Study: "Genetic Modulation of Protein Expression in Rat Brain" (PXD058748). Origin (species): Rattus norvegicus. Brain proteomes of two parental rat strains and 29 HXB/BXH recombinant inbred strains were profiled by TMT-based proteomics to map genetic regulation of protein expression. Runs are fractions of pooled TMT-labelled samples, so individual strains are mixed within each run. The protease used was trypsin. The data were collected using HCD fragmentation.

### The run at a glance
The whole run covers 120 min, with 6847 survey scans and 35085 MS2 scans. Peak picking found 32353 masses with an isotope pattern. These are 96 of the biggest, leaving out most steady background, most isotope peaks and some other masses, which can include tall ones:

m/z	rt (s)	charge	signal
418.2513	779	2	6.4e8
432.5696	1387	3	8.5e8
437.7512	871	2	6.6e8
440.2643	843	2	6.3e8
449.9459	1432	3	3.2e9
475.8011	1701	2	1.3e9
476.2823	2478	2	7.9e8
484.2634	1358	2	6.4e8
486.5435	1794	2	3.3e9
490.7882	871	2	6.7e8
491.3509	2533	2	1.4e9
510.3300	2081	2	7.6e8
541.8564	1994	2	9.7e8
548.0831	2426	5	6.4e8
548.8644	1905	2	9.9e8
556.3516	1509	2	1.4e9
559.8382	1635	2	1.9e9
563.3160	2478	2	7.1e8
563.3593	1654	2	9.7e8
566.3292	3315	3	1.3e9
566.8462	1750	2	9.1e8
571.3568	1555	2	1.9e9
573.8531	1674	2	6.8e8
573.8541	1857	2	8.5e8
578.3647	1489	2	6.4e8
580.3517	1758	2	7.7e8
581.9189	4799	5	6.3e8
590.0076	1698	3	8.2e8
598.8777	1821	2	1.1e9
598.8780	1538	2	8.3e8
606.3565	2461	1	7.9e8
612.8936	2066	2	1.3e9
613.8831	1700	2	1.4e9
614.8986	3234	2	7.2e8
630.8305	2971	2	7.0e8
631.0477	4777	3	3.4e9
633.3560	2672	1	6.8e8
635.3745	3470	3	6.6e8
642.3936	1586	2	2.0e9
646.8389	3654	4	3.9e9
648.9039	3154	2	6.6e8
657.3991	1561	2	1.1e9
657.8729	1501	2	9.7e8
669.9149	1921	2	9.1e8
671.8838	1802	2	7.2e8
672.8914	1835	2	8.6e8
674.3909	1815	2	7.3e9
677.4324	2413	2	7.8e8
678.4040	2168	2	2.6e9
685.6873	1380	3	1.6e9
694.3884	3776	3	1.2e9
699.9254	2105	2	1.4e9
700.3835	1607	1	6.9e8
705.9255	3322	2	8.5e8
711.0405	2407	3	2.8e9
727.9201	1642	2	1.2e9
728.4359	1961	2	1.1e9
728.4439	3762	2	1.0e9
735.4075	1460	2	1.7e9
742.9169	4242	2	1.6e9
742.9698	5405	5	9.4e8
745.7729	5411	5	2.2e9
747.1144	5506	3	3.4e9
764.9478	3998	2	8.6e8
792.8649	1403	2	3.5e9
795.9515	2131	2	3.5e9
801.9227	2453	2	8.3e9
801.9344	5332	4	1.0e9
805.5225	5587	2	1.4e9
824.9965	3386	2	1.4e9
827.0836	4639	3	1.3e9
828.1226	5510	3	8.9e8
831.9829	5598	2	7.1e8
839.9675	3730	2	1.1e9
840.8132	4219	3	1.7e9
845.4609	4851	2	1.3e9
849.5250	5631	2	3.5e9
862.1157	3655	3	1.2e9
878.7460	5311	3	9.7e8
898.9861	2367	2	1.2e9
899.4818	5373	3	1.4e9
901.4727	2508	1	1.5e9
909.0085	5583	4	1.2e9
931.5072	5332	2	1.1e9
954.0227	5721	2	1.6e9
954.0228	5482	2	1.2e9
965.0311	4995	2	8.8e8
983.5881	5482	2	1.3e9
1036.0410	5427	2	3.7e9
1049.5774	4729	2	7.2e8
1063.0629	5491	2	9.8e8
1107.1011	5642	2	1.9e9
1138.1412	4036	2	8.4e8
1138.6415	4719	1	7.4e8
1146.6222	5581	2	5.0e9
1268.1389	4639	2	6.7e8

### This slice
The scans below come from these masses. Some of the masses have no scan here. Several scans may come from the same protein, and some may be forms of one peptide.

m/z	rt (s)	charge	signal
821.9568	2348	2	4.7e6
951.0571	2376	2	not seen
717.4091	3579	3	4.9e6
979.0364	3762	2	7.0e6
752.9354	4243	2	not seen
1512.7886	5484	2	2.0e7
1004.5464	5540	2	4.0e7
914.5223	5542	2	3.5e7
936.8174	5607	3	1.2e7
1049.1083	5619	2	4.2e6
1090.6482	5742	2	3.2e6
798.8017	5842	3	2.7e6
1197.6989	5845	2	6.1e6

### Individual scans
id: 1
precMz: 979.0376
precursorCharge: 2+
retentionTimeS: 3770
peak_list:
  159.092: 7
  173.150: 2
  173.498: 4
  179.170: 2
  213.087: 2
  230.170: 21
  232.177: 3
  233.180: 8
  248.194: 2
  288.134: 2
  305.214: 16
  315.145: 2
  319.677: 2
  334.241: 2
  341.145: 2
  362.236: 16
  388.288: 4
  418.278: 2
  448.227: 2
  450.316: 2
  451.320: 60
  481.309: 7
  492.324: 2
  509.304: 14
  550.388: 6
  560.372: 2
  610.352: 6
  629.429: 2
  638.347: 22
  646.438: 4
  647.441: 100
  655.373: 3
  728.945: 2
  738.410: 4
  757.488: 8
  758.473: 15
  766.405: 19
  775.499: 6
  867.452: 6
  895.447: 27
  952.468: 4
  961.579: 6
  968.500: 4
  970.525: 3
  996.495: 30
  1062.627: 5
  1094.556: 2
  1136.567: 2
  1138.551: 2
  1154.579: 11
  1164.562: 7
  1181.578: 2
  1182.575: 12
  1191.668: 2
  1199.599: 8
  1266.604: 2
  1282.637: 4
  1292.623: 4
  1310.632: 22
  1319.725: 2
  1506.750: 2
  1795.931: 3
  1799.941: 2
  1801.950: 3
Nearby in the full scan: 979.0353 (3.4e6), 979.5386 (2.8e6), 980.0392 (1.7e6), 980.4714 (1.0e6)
Explained peaks: y1 = 451.320, y2 = 550.388, y3 = 647.441, y4 = 775.499, y5 = 961.579, y6 = 1062.627, y7 = 1191.668, y8 = 1319.725, b1 = 362.236, b2 = 509.304, b3 = 638.347, b4 = 766.405, b5 = 895.447, b6 = 996.495, b7 = 1182.575, b8 = 1310.632, b10 = 1506.750, y3-H2O = 629.429, y4-H2O = 757.488, y4-NH3 = 758.473, b7-H2O = 1164.562, b8-H2O = 1292.623, a1 = 334.241, a2 = 481.309, a3 = 610.352, a4 = 738.410, a5 = 867.452, a6 = 968.500, a7 = 1154.579, a8 = 1282.637, parent-NH3^2+ = 970.525, internal TW = 288.134, internal WQ = 315.145, imm. W = 159.092, whole tag = 305.214
Top hit: [TMTpro]-GFEQETWQPVK[TMTpro] - 99%
From: Calcium dependent secretion activator 2 (Cadps2, A0A8I6GDI0)

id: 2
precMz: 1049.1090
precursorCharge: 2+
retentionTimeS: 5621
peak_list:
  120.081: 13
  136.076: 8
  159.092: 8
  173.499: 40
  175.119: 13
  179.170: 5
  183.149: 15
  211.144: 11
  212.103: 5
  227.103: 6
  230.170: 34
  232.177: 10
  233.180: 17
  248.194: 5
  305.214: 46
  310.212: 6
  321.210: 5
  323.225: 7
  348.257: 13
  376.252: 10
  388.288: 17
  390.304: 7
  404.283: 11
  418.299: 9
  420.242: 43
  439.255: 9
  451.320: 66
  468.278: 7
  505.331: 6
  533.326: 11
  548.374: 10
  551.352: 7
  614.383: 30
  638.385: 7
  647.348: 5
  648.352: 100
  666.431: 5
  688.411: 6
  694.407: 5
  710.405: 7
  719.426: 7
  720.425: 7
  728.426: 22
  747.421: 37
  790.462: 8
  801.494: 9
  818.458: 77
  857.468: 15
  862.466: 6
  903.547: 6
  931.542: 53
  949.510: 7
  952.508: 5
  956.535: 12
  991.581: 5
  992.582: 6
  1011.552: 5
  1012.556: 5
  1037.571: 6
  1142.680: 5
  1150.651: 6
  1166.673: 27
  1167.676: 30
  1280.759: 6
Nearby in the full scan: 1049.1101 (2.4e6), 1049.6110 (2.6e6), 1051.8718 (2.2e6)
Explained peaks: y1 = 451.320, y2 = 614.383, y3 = 728.426, y4 = 857.468, y5 = 956.535, y7 = 1166.673, b1 = 420.242, b2 = 533.326, b3 = 648.352, b4 = 747.421, b5 = 818.458, b6 = 931.542, a2 = 505.331, a4 = 719.426, a5 = 790.462, a6 = 903.547, internal LP-CO = 183.149, internal LP = 211.144, internal PIV = 310.212, internal PIVE = 439.255, imm. Y = 136.076, whole tag = 305.214, y7 isotope = 1167.676
Top hit: [TMTpro]-DLDVALPIVENYK[TMTpro] - 99%
From: TatD DNase domain containing 3 (Tatdn3, M0R5U3)

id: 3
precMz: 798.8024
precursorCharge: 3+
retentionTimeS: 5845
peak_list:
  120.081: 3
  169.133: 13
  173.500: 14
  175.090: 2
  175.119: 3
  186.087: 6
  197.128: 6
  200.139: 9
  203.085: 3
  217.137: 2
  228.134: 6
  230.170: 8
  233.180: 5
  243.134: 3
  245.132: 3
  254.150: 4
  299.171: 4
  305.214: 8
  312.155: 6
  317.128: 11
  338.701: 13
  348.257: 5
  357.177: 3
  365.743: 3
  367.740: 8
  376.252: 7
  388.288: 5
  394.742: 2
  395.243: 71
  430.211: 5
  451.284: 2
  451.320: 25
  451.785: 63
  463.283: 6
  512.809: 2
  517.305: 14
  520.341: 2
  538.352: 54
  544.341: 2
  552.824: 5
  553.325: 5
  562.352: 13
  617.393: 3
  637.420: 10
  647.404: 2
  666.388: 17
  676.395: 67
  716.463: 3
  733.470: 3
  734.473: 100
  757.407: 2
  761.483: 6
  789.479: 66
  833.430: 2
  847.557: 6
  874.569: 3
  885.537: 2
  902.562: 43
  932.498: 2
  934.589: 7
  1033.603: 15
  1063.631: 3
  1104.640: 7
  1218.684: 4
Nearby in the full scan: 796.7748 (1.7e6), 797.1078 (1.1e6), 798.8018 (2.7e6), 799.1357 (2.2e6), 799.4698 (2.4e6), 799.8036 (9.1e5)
Explained peaks: y1 = 451.320, y2 = 538.352, y3 = 637.420, y4 = 734.473, y4^2+ = 367.740, y5 = 847.557, y6 = 934.589, y7 = 1063.631, b1 = 376.252, b2 = 463.283, b3 = 562.352, b4 = 676.395, b5 = 789.479, b6 = 902.562, b7 = 1033.603, b8 = 1104.640, b9 = 1218.684, y2-H2O = 520.341, y4-H2O = 716.463, b3-H2O = 544.341, b6-NH3 = 885.537, a1 = 348.257, a5 = 761.483, a6 = 874.569, internal PV-CO = 169.133, internal MA-CO = 175.090, internal AN = 186.087, internal PV = 197.128, internal NL-CO = 200.139, internal MA = 203.085, internal LM-CO = 217.137, internal NL = 228.134, internal LE = 243.134, internal LM = 245.132, internal ANL = 299.171, internal MAN = 317.128, internal NLE = 357.177, internal LMAN = 430.211, whole tag = 305.214
Top hit: [TMTpro]-ASVNLLMANLESLPVSK[TMTpro] - 99%
From: Calcium dependent secretion activator 2 (Cadps2, A0A8I6GDI0)

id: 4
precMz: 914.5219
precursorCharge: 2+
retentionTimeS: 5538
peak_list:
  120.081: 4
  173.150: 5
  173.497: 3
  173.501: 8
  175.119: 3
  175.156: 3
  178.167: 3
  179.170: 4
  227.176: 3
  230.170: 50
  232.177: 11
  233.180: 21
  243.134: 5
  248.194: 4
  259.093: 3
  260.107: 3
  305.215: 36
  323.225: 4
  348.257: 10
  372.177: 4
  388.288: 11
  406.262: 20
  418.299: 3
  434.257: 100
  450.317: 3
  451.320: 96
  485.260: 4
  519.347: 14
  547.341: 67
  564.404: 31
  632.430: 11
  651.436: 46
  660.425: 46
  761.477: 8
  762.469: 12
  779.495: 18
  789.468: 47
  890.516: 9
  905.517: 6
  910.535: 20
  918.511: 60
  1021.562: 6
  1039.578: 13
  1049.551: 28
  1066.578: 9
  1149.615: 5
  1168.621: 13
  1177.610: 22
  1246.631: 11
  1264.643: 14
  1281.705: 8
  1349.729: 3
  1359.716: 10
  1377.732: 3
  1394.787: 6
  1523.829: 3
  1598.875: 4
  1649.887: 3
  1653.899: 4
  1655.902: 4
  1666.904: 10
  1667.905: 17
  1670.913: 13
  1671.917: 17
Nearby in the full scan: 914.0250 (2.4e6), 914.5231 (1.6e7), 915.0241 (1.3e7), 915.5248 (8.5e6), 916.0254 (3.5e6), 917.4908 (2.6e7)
Explained peaks: y1 = 451.320, y2 = 564.404, y3 = 651.436, y4 = 779.495, y5 = 910.535, y6 = 1039.578, y7 = 1168.621, y8 = 1281.705, y9 = 1394.787, b1 = 434.257, b2 = 547.341, b3 = 660.425, b4 = 789.468, b5 = 918.511, b6 = 1049.551, b7 = 1177.610, b8 = 1264.643, b9 = 1377.732, y4-H2O = 761.477, y4-NH3 = 762.469, y6-H2O = 1021.562, b8-H2O = 1246.631, b9-H2O = 1359.716, a1 = 406.262, a2 = 519.347, a3 = 632.430, a5 = 890.516, a7 = 1149.615, a9 = 1349.729, parent-H2O^2+ = 905.517, internal LL = 227.176, internal LE = 243.134, internal EE = 259.093, internal MQ = 260.107, internal LEE = 372.177, internal LLEE = 485.260, whole tag = 305.215
Top hit: [TMTpro]-ELLEEMQSLK[TMTpro] - 99%
From: Serine/threonine-protein kinase MRCK beta (Cdc42bpb, Q7TT49)

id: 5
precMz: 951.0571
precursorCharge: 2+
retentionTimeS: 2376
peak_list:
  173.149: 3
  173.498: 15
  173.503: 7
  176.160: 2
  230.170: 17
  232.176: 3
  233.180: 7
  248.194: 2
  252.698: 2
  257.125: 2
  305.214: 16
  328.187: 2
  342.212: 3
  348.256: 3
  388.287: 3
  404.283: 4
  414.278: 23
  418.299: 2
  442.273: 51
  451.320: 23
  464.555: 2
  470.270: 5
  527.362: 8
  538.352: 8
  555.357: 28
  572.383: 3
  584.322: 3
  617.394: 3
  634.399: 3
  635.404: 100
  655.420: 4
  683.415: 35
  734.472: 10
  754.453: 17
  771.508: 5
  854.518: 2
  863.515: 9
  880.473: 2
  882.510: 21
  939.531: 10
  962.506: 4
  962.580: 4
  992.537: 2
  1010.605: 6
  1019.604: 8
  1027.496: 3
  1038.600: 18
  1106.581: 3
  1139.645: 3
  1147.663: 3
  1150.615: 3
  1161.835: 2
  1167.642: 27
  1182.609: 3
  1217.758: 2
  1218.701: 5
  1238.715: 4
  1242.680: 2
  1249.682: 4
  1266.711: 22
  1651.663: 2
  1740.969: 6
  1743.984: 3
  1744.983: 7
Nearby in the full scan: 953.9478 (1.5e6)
Explained peaks: y1 = 451.320, y2 = 538.352, y3 = 635.404, y4 = 734.472, y5 = 863.515, y6 = 962.580, y7 = 1019.604, y8 = 1147.663, y9 = 1218.701, b1 = 442.273, b2 = 555.357, b3 = 683.415, b4 = 754.453, b5 = 882.510, b6 = 939.531, b6^2+ = 470.270, b7 = 1038.600, b8 = 1167.642, b8^2+ = 584.322, b9 = 1266.711, y3-H2O = 617.394, b8-NH3 = 1150.615, b9-NH3 = 1249.682, a1 = 414.278, a2 = 527.362, a3 = 655.420, a5 = 854.518, a7 = 1010.605, a8 = 1139.645, a9 = 1238.715, internal AQG = 257.125, internal VEV = 328.187, whole tag = 305.214
Top hit: [TMTpro]-HLQAQGVEVPSK[TMTpro] - 99%
From: Eukaryotic translation initiation factor 5B (Eif5b, B2GUV7)

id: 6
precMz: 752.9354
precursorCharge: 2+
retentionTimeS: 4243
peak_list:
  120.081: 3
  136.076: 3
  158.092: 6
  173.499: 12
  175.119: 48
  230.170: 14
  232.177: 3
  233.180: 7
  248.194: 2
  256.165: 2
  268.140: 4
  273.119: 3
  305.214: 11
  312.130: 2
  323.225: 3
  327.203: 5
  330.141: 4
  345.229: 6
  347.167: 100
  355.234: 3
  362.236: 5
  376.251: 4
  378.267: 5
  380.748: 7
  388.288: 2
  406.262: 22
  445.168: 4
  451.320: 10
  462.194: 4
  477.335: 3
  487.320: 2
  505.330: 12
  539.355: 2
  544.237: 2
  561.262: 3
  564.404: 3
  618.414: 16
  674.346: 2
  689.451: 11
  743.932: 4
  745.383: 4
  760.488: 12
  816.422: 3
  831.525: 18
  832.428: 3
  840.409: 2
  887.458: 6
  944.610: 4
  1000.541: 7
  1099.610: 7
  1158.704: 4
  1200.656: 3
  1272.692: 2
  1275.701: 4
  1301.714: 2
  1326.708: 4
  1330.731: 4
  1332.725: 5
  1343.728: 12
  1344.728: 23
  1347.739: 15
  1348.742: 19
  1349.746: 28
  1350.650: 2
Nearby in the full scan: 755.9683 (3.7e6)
Explained peaks: y1 = 175.119, y3 = 347.167, y4 = 462.194, y5 = 561.262, y6 = 674.346, y7 = 745.383, y8 = 816.422, y9 = 887.458, y10 = 1000.541, y11 = 1099.610, b1 = 406.262, b2 = 505.330, b3 = 618.414, b4 = 689.451, b5 = 760.488, b6 = 831.525, b7 = 944.610, b9 = 1158.704, y1-NH3 = 158.092, y2-NH3 = 273.119, y3-NH3 = 330.141, y4-NH3 = 445.168, y5-NH3 = 544.237, b2-H2O = 487.320, a1 = 378.267, a2 = 477.335, parent-H2O^2+ = 743.932, internal LAA = 256.165, internal LAAA = 327.203, internal VLAA = 355.234, whole tag = 305.214
Top hit: [TMTpro]-TVLAAAIVDGDR - 99%
From: Serine/threonine-protein kinase MRCK beta (Cdc42bpb, Q7TT49)

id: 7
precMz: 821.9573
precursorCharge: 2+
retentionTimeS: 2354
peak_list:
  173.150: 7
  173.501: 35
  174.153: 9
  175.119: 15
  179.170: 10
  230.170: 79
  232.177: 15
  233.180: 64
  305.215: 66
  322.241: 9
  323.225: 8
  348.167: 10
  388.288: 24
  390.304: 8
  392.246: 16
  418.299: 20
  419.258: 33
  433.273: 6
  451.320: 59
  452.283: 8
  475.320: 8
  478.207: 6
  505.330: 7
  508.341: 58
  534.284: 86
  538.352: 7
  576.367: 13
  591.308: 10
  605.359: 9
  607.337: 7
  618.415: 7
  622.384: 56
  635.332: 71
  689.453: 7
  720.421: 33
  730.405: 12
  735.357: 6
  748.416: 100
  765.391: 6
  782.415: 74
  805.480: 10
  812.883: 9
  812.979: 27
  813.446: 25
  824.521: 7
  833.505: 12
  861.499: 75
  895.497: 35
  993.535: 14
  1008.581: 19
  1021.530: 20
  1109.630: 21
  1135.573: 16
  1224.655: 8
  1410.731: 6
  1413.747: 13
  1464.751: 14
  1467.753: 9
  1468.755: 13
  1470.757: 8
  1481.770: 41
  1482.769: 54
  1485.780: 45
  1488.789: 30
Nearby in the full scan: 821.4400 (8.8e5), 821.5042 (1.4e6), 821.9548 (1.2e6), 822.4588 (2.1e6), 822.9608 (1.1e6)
Explained peaks: y1 = 451.320, y2 = 508.341, y3 = 622.384, y4 = 782.415, y5 = 895.497, y6 = 1008.581, y7 = 1109.630, y8 = 1224.655, b1 = 419.258, b2 = 534.284, b3 = 635.332, b4 = 748.416, b5 = 861.499, b6 = 1021.530, b7 = 1135.573, y3-NH3 = 605.359, y4-NH3 = 765.391, b4-H2O = 730.405, a3 = 607.337, a4 = 720.421, a5 = 833.505, a6 = 993.535, parent-NH3^2+ = 813.446, whole tag = 305.215
Top hit: [TMTpro]-NDTLLC[Carbamidomethyl]NGK[TMTpro] - 99%
From: Calcium dependent secretion activator 2 (Cadps2, A0A8I6GDI0)

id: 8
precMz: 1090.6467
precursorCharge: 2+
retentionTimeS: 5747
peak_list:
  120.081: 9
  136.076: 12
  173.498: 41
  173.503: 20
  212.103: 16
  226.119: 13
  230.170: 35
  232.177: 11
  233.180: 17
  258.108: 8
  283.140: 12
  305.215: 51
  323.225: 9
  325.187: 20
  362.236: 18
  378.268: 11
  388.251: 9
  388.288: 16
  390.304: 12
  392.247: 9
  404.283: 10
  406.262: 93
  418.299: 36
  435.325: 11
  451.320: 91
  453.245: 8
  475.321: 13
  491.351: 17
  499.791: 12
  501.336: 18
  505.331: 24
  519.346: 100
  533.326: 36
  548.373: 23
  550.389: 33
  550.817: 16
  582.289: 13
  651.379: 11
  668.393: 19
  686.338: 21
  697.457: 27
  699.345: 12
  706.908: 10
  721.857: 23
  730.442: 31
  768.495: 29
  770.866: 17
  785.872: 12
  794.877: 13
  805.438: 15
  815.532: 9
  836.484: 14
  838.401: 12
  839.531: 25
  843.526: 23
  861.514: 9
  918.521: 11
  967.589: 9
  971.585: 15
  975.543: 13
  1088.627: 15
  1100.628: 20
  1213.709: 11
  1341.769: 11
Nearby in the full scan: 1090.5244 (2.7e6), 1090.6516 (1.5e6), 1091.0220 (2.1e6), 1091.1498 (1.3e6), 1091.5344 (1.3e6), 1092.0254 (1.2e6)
Explained peaks: y1 = 451.320, y2 = 550.389, y3 = 697.457, y4 = 768.495, y5 = 839.531, y6 = 967.589, b1 = 406.262, b2 = 519.346, b4 = 730.442, b5 = 843.526, b6 = 971.585, b7 = 1100.628, b8 = 1213.709, b9 = 1341.769, b2-H2O = 501.336, a1 = 378.268, a2 = 491.351, a5 = 815.532, internal PN = 212.103, internal QE = 258.108, internal LPN = 325.187, internal PNIQ = 453.245, internal PNIQE = 582.289, imm. F = 120.081, whole tag = 305.215
Top hit: [TMTpro]-TLPNIQEIQAAFVK[TMTpro] - 99%
From: Myotubularin related protein 10 (Mtmr10, G3V810)

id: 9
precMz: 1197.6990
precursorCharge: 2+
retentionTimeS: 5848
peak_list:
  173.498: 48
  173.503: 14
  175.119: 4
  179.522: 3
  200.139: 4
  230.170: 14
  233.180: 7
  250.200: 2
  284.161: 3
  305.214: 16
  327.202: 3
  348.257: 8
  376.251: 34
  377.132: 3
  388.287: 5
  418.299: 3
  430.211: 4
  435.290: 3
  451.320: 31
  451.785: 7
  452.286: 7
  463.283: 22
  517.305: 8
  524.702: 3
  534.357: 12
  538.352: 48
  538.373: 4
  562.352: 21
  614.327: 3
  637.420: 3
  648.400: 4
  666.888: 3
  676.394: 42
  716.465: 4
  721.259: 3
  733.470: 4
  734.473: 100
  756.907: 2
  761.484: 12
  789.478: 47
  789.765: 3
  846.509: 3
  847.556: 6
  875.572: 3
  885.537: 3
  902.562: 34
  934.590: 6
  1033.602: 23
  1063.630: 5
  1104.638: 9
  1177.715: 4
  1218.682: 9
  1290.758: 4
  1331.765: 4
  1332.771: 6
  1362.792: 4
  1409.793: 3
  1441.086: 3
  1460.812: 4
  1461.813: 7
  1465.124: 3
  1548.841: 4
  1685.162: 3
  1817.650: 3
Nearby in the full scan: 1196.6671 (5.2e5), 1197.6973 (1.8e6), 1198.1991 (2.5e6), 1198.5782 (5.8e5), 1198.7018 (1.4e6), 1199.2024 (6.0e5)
Same neutral mass as scan 3, at another charge and at about the same time. The peaks in common include that scan's b9, y1, y2, y3, y4, y5, y6 and y7.
Explained peaks: y1 = 451.320, y2 = 538.352, y3 = 637.420, y4 = 734.473, y5 = 847.556, y6 = 934.590, y7 = 1063.630, y9 = 1290.758, b1 = 376.251, b2 = 463.283, b3 = 562.352, b4 = 676.394, b5 = 789.478, b6 = 902.562, b7 = 1033.602, b8 = 1104.638, b9 = 1218.682, b10 = 1331.765, b11 = 1460.812, y4-H2O = 716.465, b6-NH3 = 885.537, a1 = 348.257, a2 = 435.290, a3 = 534.357, a4 = 648.400, a5 = 761.484, internal PVS = 284.161, internal VNL = 327.202, internal LMAN = 430.211, whole tag = 305.214, b10 isotope = 1332.771
Top hit: [TMTpro]-ASVNLLMANLESLPVSK[TMTpro] - 99%
From: Calcium dependent secretion activator 2 (Cadps2, A0A8I6GDI0)

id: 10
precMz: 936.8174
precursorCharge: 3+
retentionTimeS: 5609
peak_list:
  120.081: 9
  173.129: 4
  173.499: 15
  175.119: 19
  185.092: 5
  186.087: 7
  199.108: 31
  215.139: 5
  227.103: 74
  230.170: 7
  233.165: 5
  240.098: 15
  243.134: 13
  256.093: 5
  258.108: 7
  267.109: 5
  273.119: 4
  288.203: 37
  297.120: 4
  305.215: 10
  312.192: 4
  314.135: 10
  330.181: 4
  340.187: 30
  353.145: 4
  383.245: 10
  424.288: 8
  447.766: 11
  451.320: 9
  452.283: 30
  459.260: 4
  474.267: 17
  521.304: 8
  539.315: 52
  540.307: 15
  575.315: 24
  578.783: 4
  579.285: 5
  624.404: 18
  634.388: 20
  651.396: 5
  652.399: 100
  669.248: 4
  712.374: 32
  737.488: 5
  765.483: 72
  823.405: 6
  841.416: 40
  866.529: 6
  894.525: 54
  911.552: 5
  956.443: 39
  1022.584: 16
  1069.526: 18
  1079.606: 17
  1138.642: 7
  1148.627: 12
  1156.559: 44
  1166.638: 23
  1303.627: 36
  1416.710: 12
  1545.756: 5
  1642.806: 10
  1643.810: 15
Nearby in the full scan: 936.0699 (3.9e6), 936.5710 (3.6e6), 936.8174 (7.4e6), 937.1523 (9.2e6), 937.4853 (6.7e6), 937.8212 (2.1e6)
Explained peaks: y1 = 175.119, y2 = 288.203, y4 = 474.267, y5 = 575.315, y6 = 712.374, y7 = 841.416, y8 = 956.443, y9 = 1069.526, y10 = 1156.559, y10^2+ = 578.783, y11 = 1303.627, y12 = 1416.710, y13 = 1545.756, y14 = 1642.806, b1 = 452.283, b2 = 539.315, b3 = 652.399, b4 = 765.483, b5 = 894.525, b6 = 1022.584, b7 = 1079.606, b8 = 1166.638, y7-H2O = 823.405, b2-H2O = 521.304, b3-H2O = 634.388, b8-H2O = 1148.627, a1 = 424.288, a3 = 624.404, a4 = 737.488, a5 = 866.529, a8 = 1138.642, internal SP = 185.092, internal QG = 186.087, internal PE-CO = 199.108, internal LE-CO = 215.139, internal PE = 227.103, internal EQ-H2O = 240.098, internal LE = 243.134, internal EQ = 258.108, internal EH = 267.109, internal QGS = 273.119, internal SPE = 314.135, internal PEL = 340.187, imm. F = 120.081, whole tag = 305.215, y10^2+ isotope = 579.285, y14 isotope = 1643.810
Top hit: [TMTpro]-FSILEQGSPELFSIDEHTGEIR - 99%
From: Cadherin-15 (Cdh15, Q75NI5)

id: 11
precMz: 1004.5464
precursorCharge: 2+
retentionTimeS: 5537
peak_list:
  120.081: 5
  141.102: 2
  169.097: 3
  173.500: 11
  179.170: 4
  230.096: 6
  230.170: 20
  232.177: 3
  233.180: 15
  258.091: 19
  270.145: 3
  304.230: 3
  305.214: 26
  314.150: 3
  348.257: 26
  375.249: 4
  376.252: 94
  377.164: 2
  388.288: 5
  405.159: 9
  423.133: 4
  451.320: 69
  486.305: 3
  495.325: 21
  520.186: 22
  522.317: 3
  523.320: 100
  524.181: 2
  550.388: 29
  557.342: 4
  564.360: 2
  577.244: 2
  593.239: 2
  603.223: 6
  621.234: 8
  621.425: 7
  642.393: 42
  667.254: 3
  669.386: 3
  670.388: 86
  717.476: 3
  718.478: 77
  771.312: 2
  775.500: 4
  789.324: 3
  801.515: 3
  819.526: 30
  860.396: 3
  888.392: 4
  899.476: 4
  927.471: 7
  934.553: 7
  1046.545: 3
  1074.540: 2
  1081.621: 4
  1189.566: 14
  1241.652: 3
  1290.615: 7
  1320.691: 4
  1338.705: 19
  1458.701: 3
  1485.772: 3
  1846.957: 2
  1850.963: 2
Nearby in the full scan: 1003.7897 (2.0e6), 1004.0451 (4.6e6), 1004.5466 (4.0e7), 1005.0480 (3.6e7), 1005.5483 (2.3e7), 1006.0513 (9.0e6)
Explained peaks: y1 = 451.320, y2 = 550.388, y3 = 621.425, y4 = 718.478, y5 = 819.526, y6 = 934.553, y7 = 1081.621, y8 = 1241.652, y9 = 1338.705, y10 = 1485.772, b1 = 376.252, b2 = 523.320, b3 = 670.388, b5 = 927.471, b6 = 1074.540, b7 = 1189.566, b8 = 1290.615, b10 = 1458.701, y5-H2O = 801.515, y9-H2O = 1320.691, a1 = 348.257, a2 = 495.325, a3 = 642.393, a5 = 899.476, a6 = 1046.545, internal PA-CO = 141.102, internal PA = 169.097, internal PC[Carbamidomethyl]-CO = 230.096, internal PC[Carbamidomethyl] = 258.091, internal TPA = 270.145, internal FPC[Carbamidomethyl] = 405.159, internal C[Carbamidomethyl]FD = 423.133, internal PC[Carbamidomethyl]FD = 520.186, internal C[Carbamidomethyl]FDT = 524.181, internal PC[Carbamidomethyl]FDT = 621.234, imm. F = 120.081, whole tag = 305.214
Top hit: [TMTpro]-AFFPC[Carbamidomethyl]FDTPAVK[TMTpro] - 99%
From: Aminopeptidase B (Rnpep, O09175)

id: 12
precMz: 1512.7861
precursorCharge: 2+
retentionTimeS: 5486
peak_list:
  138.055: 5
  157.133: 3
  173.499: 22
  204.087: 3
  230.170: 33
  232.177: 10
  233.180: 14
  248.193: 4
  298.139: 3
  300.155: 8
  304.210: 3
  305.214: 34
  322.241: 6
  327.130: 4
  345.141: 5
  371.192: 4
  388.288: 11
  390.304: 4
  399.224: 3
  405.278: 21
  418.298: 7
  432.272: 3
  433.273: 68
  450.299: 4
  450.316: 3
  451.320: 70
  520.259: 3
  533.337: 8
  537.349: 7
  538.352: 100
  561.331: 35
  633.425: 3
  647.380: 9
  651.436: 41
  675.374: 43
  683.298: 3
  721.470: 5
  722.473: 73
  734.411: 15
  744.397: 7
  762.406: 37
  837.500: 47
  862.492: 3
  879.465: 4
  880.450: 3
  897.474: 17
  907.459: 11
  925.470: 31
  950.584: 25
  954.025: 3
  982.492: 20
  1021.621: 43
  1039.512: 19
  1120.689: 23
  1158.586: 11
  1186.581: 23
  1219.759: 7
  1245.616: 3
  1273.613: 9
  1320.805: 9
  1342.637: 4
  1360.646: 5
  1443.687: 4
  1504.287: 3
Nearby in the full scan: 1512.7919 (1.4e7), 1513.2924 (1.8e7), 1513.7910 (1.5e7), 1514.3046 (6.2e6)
Explained peaks: y1 = 451.320, y2 = 538.352, y3 = 651.436, y4 = 722.473, y5 = 837.500, y6 = 950.584, y7 = 1021.621, y8 = 1120.689, y9 = 1219.759, y10 = 1320.805, b1 = 433.273, b2 = 561.331, b3 = 675.374, b4 = 762.406, b5 = 925.470, b6 = 982.492, b7 = 1039.512, b8 = 1186.581, b9 = 1273.613, b10 = 1360.646, y3-H2O = 633.425, b4-H2O = 744.397, b5-H2O = 907.459, b10-H2O = 1342.637, b11-H2O = 1443.687, a1 = 405.278, a2 = 533.337, a3 = 647.380, a4 = 734.411, a5 = 897.474, a8 = 1158.586, a9 = 1245.616, parent-NH3^2+ = 1504.287, internal ALD = 300.155, internal TQD-H2O = 327.130, internal TQD = 345.141, internal ALDA = 371.192, internal VALD = 399.224, whole tag = 305.214
Top hit: [TMTpro]-QQNSYGGFSSTQDTVVALDALSK[TMTpro] - 99%
From: Alpha-1-inhibitor 3 (A1i3, P14046)

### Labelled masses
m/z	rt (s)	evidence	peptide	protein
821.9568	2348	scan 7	[TMTpro]-NDTLLC[Carbamidomethyl]NGK[TMTpro]	Cadps2
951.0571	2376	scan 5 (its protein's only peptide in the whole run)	[TMTpro]-HLQAQGVEVPSK[TMTpro]	Eif5b (rests on one peptide)
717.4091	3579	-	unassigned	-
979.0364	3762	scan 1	[TMTpro]-GFEQETWQPVK[TMTpro]	Cadps2
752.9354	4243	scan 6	[TMTpro]-TVLAAAIVDGDR	Cdc42bpb
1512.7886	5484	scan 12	[TMTpro]-QQNSYGGFSSTQDTVVALDALSK[TMTpro]	A1i3
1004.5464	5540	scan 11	[TMTpro]-AFFPC[Carbamidomethyl]FDTPAVK[TMTpro]	Rnpep
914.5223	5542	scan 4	[TMTpro]-ELLEEMQSLK[TMTpro]	Cdc42bpb
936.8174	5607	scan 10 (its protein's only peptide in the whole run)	[TMTpro]-FSILEQGSPELFSIDEHTGEIR	Cdh15 (rests on one peptide)
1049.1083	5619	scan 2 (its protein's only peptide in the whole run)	[TMTpro]-DLDVALPIVENYK[TMTpro]	Tatdn3 (rests on one peptide)
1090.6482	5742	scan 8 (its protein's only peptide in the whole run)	[TMTpro]-TLPNIQEIQAAFVK[TMTpro]	Mtmr10 (rests on one peptide)
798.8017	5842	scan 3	[TMTpro]-ASVNLLMANLESLPVSK[TMTpro]	Cadps2
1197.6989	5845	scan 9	[TMTpro]-ASVNLLMANLESLPVSK[TMTpro]	Cadps2

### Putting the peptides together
- Scans 1, 3, 7 and 9: 3 peptides of Calcium dependent secretion activator 2 (Cadps2, A0A8I6GDI0). These scans cover residues 314-330, 925-933 and 964-974 of its 1307 residues.
- Scans 4 and 6: 2 peptides of Serine/threonine-protein kinase MRCK beta (Cdc42bpb, Q7TT49). These scans cover residues 920-929 and 1243-1254 of its 1713 residues.